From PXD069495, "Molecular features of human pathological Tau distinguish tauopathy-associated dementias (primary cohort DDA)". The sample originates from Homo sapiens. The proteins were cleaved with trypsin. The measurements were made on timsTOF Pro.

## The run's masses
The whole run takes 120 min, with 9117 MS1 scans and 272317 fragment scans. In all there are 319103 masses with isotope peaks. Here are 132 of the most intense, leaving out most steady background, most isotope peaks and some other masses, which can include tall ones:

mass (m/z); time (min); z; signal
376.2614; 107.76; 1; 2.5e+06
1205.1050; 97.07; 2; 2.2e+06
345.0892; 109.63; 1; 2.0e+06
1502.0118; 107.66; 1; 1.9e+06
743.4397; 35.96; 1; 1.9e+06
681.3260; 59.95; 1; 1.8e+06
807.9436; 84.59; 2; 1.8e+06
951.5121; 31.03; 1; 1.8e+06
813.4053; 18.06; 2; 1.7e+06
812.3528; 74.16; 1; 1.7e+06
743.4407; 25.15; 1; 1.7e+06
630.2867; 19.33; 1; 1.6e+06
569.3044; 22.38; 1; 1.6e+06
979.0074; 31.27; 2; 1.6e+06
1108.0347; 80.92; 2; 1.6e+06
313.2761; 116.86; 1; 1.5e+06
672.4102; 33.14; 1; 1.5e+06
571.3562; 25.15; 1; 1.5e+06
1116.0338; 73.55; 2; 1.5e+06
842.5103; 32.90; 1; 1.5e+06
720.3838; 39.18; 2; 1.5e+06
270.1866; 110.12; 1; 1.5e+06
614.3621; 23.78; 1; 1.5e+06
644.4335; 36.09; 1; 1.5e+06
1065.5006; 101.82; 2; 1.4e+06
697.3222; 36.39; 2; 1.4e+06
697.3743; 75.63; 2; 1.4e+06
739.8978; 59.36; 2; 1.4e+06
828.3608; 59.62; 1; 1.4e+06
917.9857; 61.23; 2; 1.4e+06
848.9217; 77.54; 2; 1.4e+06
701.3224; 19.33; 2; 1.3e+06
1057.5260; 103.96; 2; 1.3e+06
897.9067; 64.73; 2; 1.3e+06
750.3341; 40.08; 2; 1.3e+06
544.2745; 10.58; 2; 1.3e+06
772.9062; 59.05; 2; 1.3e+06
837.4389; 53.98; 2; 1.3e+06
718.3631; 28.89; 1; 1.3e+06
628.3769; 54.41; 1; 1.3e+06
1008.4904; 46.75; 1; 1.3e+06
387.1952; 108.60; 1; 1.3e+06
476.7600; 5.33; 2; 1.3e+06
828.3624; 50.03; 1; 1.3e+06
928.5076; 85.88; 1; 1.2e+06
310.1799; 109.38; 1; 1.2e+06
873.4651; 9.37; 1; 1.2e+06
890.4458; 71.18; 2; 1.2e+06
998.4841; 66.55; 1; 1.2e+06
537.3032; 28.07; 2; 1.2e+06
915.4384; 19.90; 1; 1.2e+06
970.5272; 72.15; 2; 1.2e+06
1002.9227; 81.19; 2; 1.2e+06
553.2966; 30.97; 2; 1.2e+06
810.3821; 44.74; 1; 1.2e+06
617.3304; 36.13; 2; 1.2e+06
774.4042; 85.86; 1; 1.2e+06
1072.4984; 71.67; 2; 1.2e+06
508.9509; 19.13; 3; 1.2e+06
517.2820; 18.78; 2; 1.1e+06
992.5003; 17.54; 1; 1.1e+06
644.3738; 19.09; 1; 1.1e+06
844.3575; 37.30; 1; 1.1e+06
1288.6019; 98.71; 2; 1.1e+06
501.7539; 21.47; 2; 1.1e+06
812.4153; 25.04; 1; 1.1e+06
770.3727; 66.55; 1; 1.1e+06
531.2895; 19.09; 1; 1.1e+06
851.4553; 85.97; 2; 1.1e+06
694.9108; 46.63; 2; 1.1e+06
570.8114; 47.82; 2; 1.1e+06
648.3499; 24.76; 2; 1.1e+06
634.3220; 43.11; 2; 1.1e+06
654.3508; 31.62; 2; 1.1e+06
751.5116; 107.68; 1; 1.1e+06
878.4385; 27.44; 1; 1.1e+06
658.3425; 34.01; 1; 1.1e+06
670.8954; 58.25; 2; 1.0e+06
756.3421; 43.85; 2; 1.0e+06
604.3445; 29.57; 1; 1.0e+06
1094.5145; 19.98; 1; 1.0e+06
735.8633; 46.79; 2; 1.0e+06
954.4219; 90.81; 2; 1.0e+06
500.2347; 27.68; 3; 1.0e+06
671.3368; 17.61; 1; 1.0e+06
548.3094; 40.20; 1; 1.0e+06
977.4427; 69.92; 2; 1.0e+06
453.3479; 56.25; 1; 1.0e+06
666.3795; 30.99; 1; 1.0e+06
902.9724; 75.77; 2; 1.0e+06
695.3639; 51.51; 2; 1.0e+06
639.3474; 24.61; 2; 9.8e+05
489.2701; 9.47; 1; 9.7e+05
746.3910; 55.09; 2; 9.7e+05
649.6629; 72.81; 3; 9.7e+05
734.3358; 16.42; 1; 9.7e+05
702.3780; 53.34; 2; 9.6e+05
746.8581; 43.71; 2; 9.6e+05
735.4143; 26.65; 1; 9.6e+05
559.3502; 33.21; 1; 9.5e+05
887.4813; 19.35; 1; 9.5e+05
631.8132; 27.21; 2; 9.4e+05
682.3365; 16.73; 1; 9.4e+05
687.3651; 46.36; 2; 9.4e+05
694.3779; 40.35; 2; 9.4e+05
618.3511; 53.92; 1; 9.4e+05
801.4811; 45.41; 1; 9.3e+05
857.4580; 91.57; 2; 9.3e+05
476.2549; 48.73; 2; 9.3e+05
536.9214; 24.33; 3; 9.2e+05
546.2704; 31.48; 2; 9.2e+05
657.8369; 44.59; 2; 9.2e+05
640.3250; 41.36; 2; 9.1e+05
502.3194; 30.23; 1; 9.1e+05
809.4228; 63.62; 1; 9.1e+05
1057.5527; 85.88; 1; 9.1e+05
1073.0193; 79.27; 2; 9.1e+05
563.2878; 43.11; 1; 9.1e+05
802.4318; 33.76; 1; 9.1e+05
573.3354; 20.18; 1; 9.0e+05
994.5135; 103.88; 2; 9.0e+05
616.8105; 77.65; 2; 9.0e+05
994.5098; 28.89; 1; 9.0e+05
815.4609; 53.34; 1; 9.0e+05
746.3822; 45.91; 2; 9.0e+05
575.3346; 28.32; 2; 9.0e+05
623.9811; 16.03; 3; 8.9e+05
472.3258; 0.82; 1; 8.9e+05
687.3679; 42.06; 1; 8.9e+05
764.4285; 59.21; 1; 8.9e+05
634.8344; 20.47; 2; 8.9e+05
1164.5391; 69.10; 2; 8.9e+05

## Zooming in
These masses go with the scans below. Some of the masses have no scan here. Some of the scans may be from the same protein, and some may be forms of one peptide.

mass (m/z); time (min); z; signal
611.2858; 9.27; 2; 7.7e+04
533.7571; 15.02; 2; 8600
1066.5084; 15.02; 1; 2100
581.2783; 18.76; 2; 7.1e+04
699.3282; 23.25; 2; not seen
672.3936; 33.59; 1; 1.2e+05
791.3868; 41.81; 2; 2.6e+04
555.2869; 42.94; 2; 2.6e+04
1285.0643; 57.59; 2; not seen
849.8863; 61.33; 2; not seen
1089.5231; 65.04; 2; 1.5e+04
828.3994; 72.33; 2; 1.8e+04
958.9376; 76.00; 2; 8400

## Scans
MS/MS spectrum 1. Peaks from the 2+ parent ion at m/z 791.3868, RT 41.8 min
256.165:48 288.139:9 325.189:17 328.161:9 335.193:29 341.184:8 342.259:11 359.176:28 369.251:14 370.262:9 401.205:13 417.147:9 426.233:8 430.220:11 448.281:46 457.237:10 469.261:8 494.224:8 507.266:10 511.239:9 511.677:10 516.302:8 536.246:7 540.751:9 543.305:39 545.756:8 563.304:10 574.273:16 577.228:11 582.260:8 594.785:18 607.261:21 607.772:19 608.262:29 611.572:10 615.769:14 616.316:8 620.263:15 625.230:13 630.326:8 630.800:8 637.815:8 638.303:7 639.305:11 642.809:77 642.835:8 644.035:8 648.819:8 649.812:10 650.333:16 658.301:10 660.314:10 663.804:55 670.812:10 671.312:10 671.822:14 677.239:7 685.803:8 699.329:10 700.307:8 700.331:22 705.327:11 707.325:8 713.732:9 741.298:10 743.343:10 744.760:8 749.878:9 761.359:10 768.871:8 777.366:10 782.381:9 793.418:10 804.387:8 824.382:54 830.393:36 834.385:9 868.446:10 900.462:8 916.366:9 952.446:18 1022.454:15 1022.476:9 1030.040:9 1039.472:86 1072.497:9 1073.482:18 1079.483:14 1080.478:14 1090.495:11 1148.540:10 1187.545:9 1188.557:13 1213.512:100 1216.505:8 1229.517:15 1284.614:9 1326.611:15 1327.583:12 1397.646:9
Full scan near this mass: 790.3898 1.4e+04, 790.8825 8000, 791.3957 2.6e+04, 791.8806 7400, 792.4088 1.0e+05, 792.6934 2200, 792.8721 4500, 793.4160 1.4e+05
Proposed peptide: ALAIC[Propionamide]SQC[Propionamide]SDISTK
Probability correct: 0.99
Labelled peaks:
256.165: b3
335.193: y3
359.176: int AIC[Propionamide]
369.251: b4
448.281: y4
511.239: y9-H2O^2+
543.305: b5
563.304: y5
607.261: y10^2+
630.326: b6
650.333: y6
663.804: y11^2+
699.329: y12^2+
782.381: precursor-H2O^2+
824.382: y7
952.446: y8
1022.454: y9-NH3
1039.472: y9
1213.512: y10
1326.611: y11
1397.646: y12

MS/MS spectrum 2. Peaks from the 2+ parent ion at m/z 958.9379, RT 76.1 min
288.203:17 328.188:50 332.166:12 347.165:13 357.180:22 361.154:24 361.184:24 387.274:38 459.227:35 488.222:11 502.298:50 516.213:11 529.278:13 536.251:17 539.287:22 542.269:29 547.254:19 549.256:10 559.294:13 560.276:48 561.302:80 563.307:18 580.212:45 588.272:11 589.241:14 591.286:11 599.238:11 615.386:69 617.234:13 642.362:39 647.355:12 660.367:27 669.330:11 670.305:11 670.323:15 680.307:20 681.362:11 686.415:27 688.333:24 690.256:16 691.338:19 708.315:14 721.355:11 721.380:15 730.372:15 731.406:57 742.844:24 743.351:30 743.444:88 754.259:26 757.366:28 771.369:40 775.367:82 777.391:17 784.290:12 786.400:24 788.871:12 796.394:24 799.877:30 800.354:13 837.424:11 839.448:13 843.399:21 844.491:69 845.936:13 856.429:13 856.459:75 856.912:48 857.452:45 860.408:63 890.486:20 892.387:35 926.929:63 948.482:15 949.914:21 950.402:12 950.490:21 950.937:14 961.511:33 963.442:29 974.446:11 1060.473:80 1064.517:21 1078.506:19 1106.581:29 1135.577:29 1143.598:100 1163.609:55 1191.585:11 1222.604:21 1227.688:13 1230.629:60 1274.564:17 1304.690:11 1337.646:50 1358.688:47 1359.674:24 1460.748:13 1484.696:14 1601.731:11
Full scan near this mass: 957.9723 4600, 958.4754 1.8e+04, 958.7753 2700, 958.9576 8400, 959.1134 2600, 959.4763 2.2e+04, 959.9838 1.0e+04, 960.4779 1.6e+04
Proposed peptide: GM[Oxidation]LDM[Oxidation]C[Propionamide]GFDTGALDVIR
Probability correct: 0.99
Labelled peaks:
288.203: y2
328.188: int LDV
357.180: int GALD
387.274: y3
502.298: y4
516.213: b5-CH4SO
580.212: b5
615.386: y5
669.330: y12^2+
686.415: y6
690.256: b6-CH4SO
742.844: y13^2+
743.351: y13^2+ isotope
743.444: y7
754.259: b6
800.354: y14^2+
844.491: y8
856.912: y15^2+
926.929: precursor-CH4SO^2+
949.914: precursor-H2O^2+
950.402: precursor-NH3^2+
1106.581: y10
1163.609: y11
1337.646: y12
1484.696: y13
Likely co-fragmented peptide: GFIGPGIDVPAPDMSTGER (2+), giving y3 361.184, b6 529.278, b7 642.362, y6 680.307, b9 856.459, y8 892.387, y10 1060.473, y12 1274.564

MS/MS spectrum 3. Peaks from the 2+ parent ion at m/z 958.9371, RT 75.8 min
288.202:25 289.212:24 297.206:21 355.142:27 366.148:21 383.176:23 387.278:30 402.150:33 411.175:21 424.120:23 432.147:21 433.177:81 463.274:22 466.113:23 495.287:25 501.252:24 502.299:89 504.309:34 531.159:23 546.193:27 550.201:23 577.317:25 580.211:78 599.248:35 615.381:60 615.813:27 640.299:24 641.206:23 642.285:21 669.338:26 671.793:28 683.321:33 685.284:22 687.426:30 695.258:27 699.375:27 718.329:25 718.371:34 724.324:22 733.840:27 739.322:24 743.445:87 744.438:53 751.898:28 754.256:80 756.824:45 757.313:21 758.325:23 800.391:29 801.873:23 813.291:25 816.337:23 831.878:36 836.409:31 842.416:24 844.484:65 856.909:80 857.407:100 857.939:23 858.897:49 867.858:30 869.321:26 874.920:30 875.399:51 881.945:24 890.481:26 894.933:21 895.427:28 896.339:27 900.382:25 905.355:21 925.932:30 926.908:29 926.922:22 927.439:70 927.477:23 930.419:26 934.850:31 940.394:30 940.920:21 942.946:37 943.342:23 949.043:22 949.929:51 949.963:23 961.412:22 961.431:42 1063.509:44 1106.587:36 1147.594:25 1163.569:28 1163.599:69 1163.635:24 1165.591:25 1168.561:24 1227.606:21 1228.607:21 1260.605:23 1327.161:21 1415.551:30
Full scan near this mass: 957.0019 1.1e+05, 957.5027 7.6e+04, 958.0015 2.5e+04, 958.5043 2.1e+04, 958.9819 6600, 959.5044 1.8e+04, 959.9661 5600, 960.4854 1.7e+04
The same precursor as scan 2 and at about the same time. Shared peaks include scan 2's y4, y5, y7, y8, y10, y11, y12^2+ and y15^2+.
Proposed peptide: GM[Oxidation]LDM[Oxidation]C[Propionamide]GFDTGALDVIR
Probability correct: 0.99
Labelled peaks:
288.202: y2
387.278: y3
433.177: b4
502.299: y4
550.201: int LDM[Oxidation]C[Propionamide]
580.211: b5
615.381: y5
669.338: y12^2+
733.840: y13-H2O^2+
743.445: y7
754.256: b6
844.484: y8
856.909: y15^2+
857.407: y15^2+ isotope
930.419: y16^2+
949.929: precursor-H2O^2+
1106.587: y10
1163.599: y11
1415.551: b13

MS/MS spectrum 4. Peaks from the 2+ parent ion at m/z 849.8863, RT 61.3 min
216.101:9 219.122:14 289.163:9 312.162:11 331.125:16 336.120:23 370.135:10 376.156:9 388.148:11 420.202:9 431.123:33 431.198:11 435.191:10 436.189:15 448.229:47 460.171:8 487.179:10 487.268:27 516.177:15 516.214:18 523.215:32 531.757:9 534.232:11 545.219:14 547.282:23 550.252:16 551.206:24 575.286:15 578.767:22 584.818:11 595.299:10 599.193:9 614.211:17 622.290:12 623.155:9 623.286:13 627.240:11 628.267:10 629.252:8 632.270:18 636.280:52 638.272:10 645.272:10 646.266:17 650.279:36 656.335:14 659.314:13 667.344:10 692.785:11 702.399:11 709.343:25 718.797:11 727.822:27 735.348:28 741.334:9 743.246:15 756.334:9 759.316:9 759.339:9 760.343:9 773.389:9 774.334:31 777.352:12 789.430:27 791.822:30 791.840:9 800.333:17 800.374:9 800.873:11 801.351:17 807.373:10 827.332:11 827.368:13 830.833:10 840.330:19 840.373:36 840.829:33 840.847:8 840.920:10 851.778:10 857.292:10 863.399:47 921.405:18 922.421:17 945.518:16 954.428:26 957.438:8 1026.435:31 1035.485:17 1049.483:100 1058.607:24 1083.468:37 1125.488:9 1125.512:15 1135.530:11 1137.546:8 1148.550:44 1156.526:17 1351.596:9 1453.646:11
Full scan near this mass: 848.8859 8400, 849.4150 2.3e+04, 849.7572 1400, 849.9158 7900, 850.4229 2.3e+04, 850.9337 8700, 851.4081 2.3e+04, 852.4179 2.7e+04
Proposed peptide: SQDGYVWQVTDMNR
Probability correct: 0.99
Labelled peaks:
216.101: b2
289.163: y2
331.125: b3
336.120: int DGY
370.135: b4-H2O
388.148: b4
420.202: y3
435.191: int DGYV
523.215: a5
551.206: b5
632.270: b6-H2O
636.280: y5
650.279: b6
735.348: y6
863.399: y7
1049.483: y8
1148.550: y9
1351.596: y11-NH3

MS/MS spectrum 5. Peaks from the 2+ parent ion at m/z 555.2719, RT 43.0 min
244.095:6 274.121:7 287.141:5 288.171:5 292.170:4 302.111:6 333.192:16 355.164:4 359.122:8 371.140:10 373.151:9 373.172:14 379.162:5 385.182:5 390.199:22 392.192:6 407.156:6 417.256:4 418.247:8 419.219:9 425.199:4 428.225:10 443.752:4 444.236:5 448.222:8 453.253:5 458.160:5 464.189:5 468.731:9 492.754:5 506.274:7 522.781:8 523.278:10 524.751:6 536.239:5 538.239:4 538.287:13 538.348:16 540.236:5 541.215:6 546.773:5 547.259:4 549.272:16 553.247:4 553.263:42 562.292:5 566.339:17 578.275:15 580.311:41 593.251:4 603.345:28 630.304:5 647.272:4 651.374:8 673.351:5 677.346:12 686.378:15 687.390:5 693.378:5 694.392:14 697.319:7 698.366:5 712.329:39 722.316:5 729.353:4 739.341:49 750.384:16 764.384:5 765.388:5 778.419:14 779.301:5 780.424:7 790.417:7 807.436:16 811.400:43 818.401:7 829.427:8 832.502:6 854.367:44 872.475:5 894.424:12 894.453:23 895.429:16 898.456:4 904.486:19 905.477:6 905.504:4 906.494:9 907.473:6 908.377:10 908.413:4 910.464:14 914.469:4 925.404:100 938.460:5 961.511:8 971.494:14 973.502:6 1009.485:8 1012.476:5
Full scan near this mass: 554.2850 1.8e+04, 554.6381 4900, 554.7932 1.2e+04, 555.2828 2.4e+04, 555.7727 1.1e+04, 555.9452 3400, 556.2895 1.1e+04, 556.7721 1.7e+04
Proposed peptide: AIADWYNEK
Probability correct: 0.95
Labelled peaks:
373.151: int ADW
373.172: y3-NH3
390.199: y3
407.156: int YNE
536.239: y4-NH3
553.263: y4
722.316: y5-NH3
739.341: y5
854.367: y6
908.377: y7-NH3
925.404: y7

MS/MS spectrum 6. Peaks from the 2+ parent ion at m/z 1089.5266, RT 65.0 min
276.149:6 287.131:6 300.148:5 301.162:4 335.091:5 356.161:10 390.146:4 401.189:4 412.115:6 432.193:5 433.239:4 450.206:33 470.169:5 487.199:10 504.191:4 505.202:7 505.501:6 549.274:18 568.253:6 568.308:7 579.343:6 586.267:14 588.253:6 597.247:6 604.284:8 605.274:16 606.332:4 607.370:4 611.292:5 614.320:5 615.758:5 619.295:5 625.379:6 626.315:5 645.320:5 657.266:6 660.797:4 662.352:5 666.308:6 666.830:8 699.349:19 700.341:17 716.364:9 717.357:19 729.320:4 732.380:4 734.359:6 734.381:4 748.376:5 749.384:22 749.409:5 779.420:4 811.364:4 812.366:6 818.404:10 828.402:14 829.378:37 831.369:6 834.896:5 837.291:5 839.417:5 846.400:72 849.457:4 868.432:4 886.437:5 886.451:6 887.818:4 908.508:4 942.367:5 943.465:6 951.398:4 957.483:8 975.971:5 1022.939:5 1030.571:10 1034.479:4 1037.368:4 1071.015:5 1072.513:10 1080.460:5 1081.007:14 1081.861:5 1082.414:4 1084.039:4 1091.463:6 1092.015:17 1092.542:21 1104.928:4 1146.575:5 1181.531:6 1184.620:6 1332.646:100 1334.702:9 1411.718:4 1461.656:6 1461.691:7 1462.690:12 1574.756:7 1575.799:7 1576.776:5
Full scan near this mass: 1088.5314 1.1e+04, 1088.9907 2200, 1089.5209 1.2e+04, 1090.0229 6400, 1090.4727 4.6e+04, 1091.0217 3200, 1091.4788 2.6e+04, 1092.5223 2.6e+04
Proposed peptide: MTANSVLEPGNSEVSLVC[Propionamide]EK
Probability correct: 0.90
Labelled peaks:
432.193: y3-H2O
450.206: y3
487.199: b5-H2O
505.202: b5
549.274: y4
586.267: b6-H2O
604.284: b6
645.320: y5-NH3
662.352: y5
666.830: y12^2+
699.349: b7-H2O
700.341: b7-NH3
717.357: b7
749.384: y6
818.404: a8
828.402: b8-H2O
829.378: b8-NH3
846.400: b8
943.465: b9
1081.007: precursor-NH3^2+
1332.646: y12
1461.691: y13
1574.756: y14

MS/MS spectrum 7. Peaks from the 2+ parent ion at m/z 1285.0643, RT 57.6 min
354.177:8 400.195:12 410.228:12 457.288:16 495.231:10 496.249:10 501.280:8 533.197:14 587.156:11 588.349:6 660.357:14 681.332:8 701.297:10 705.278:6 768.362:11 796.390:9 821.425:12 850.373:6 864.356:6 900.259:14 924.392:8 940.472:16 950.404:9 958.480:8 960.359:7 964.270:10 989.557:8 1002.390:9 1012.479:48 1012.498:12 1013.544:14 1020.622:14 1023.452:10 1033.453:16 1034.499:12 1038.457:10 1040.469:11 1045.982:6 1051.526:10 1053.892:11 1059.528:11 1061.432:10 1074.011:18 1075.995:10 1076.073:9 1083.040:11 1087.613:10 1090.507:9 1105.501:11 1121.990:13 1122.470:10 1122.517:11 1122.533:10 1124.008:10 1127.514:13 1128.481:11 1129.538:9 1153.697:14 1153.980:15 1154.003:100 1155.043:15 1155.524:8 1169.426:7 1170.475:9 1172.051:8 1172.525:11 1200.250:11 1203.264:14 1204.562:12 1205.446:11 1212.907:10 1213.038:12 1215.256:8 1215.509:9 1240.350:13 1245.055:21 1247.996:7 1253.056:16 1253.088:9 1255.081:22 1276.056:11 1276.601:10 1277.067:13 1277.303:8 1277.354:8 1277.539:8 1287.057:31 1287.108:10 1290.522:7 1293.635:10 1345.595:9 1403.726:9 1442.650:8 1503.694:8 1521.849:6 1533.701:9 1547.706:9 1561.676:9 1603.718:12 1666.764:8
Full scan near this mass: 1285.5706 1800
Proposed peptide: YVPGSASMGTTM[Dioxidation]AGVDPFTGNSAYR
Probability correct: 0.25
Next best: YVPGSASM[Dioxidation]GTTMAGVDPFTGNSAYR, probability 0.15
Localization is not certain.
Labelled peaks for the leading candidate:
496.249: y4
768.362: y7
850.373: b9
1012.479: y9
1033.453: y20^2+
1127.514: y10
1154.003: y23^2+
1215.509: b12
1276.056: precursor-H2O^2+
1442.650: b15

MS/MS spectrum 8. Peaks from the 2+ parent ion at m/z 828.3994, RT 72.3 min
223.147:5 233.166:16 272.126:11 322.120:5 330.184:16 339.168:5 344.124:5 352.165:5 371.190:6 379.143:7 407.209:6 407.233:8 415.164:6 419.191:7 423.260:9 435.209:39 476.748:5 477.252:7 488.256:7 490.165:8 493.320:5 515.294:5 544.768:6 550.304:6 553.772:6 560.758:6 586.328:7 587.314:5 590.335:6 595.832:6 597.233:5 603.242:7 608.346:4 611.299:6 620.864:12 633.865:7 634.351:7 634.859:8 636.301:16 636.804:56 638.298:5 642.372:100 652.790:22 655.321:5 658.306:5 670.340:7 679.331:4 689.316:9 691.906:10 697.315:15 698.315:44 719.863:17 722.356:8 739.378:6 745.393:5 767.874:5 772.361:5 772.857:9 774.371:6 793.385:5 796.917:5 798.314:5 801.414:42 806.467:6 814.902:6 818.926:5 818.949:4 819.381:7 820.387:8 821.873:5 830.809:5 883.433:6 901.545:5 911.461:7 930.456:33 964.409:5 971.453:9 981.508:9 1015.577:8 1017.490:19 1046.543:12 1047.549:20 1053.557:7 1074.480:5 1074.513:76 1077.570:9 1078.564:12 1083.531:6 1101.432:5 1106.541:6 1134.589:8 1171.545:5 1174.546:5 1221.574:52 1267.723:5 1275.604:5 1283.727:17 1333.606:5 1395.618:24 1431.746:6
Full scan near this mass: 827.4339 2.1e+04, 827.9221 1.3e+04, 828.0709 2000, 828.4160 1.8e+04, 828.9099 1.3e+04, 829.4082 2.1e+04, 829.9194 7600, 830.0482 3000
Proposed peptide: FLC[Propionamide]FGSEGGTYYIK
Probability correct: 0.99
Labelled peaks:
233.166: a2
379.143: int C[Propionamide]FG
407.209: a3
423.260: y3
435.209: b3
586.328: y4
611.299: y11^2+
670.340: y5-NH3
689.316: y12-H2O^2+
698.315: y12^2+
801.414: y7
819.381: precursor-H2O^2+
930.456: y8
1017.490: y9
1074.513: y10
1221.574: y11
1395.618: y12

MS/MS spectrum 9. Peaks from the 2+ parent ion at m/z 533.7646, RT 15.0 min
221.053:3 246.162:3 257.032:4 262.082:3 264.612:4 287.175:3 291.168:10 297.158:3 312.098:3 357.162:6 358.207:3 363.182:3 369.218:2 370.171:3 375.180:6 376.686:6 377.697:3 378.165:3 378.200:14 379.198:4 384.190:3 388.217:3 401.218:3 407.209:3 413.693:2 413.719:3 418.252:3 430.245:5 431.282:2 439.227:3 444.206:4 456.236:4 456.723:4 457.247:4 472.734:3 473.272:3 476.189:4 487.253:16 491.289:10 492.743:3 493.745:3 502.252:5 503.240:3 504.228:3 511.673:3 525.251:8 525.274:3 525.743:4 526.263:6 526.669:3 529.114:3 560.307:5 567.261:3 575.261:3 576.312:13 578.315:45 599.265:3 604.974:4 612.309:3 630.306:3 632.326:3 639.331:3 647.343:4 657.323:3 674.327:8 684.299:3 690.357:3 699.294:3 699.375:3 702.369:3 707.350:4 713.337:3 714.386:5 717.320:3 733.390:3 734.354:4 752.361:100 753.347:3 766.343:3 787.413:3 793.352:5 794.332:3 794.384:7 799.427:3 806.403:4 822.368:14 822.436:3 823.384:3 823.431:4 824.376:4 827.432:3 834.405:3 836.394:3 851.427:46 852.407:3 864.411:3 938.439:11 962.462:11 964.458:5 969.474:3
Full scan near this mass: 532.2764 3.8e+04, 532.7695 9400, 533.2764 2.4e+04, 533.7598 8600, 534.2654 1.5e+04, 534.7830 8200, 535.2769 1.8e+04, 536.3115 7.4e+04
Proposed peptide: NTVC[Propionamide]SLSSGK
Probability correct: 0.99
Labelled peaks:
287.175: a3
291.168: y3
297.158: b3-H2O
376.686: y7^2+
378.200: y4
473.272: y5-H2O
491.289: y5
525.251: precursor-NH3^2+
560.307: y6-H2O
578.315: y6
734.354: y7-H2O
752.361: y7
834.405: y8-NH3
851.427: y8

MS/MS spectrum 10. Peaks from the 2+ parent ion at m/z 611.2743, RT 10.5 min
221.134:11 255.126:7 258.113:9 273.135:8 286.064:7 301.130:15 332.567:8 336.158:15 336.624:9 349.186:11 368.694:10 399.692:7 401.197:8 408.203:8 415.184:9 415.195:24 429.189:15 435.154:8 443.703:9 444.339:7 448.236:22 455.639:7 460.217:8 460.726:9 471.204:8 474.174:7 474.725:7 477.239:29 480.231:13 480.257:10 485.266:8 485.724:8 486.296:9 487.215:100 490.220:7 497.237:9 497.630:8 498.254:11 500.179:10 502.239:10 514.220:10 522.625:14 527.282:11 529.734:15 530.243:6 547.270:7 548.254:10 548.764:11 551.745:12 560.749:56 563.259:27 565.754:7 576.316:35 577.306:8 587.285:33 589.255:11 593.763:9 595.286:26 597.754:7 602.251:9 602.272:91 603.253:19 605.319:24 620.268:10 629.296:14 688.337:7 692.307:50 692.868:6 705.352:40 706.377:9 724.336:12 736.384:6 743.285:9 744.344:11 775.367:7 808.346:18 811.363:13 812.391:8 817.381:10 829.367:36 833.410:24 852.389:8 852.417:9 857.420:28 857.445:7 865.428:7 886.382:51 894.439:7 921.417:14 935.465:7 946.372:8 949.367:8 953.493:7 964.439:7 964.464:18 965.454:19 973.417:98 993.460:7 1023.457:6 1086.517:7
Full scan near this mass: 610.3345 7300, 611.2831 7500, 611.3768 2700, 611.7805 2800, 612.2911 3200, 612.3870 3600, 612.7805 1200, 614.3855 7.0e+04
Proposed peptide: TFSGHEDC[Propionamide]VR
Probability correct: 0.99
Labelled peaks:
221.134: a2
336.158: b3
415.184: y6^2+
429.189: int FSGH
443.703: y7^2+
448.236: y3
487.215: y8^2+
530.243: b5
551.745: y9-H2O^2+
560.749: y9^2+
563.259: y4
602.272: precursor-H2O^2+
692.307: y5
811.363: y6-H2O
829.367: y6
886.382: y7
973.417: y8

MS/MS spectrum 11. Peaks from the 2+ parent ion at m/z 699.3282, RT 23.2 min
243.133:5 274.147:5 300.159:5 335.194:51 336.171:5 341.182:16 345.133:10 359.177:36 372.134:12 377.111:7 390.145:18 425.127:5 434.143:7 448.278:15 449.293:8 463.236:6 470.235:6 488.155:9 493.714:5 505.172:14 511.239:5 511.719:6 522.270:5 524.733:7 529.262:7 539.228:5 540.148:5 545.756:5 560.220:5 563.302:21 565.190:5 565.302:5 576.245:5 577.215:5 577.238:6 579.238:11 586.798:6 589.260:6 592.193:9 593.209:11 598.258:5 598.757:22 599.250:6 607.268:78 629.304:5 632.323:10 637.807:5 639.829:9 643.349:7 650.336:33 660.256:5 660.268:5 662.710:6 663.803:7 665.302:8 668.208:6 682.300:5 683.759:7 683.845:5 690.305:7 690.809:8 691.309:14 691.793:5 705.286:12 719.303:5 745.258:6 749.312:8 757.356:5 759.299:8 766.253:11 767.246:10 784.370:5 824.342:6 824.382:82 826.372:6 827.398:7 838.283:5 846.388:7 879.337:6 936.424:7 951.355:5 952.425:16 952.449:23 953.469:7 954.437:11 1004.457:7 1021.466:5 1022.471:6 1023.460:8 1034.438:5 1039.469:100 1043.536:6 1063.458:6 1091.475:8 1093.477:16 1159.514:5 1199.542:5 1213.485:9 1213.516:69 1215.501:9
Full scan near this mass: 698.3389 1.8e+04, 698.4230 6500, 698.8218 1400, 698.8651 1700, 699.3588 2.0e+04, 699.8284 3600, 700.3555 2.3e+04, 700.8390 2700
Compared with scan 1, the neutral mass is about 184.12 Da lighter. The peaks in common include that scan's y5, y6, y7, y8, y9, y10, y10^2+ and y11^2+.
Proposed peptide: AIC[Propionamide]SQC[Propionamide]SDISTK
Probability correct: 0.99
Labelled peaks:
335.194: y3
359.177: b3
372.134: int C[Propionamide]SQ-H2O
377.111: int C[Propionamide]SD
390.145: int C[Propionamide]SQ
448.278: y4
505.172: int QC[Propionamide]SD
511.239: y9-H2O^2+
511.719: y9-NH3^2+
563.302: y5
598.258: y10-H2O^2+
598.757: y10-NH3^2+
607.268: y10^2+
632.323: y6-H2O
650.336: y6
663.803: y11^2+
690.305: precursor-H2O^2+
690.809: precursor-NH3^2+
824.382: y7
952.449: y8
1021.466: y9-H2O
1022.471: y9-H2O isotope
1039.469: y9
1063.458: b9
1213.516: y10

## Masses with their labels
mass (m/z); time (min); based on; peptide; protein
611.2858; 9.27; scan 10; TFSGHEDC[Propionamide]VR; PLAA
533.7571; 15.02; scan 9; NTVC[Propionamide]SLSSGK; PLAA
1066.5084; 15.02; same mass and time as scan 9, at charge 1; NTVC[Propionamide]SLSSGK; PLAA
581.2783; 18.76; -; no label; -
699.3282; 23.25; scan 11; AIC[Propionamide]SQC[Propionamide]SDISTK; RO60
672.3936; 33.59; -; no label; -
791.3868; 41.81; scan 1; ALAIC[Propionamide]SQC[Propionamide]SDISTK; RO60
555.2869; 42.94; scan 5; AIADWYNEK; RO60
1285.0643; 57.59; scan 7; YVPGSASMGTTM[Dioxidation]AGVDPFTGNSAYR (only a guess); PLAA, if the peptide is right
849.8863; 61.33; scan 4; SQDGYVWQVTDMNR; RO60
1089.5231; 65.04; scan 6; MTANSVLEPGNSEVSLVC[Propionamide]EK; RO60
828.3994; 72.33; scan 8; FLC[Propionamide]FGSEGGTYYIK; RO60
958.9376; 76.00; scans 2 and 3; GM[Oxidation]LDM[Oxidation]C[Propionamide]GFDTGALDVIR; RO60

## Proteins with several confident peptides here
- Scans 1, 2, 3, 4, 5, 6, 8 and 11: 7 peptides of RNA-binding protein RO60 (RO60, P10155). These scans cover residues 19-32, 36-49, 95-108, 151-159, 288-307 and 515-531 of its 538 residues.
- Scans 9 and 10: 2 peptides of Phospholipase A-2-activating protein (PLAA, Q9Y263). These scans cover residues 113-122 and 186-195 of its 795 residues. Scan 7 may belong here too.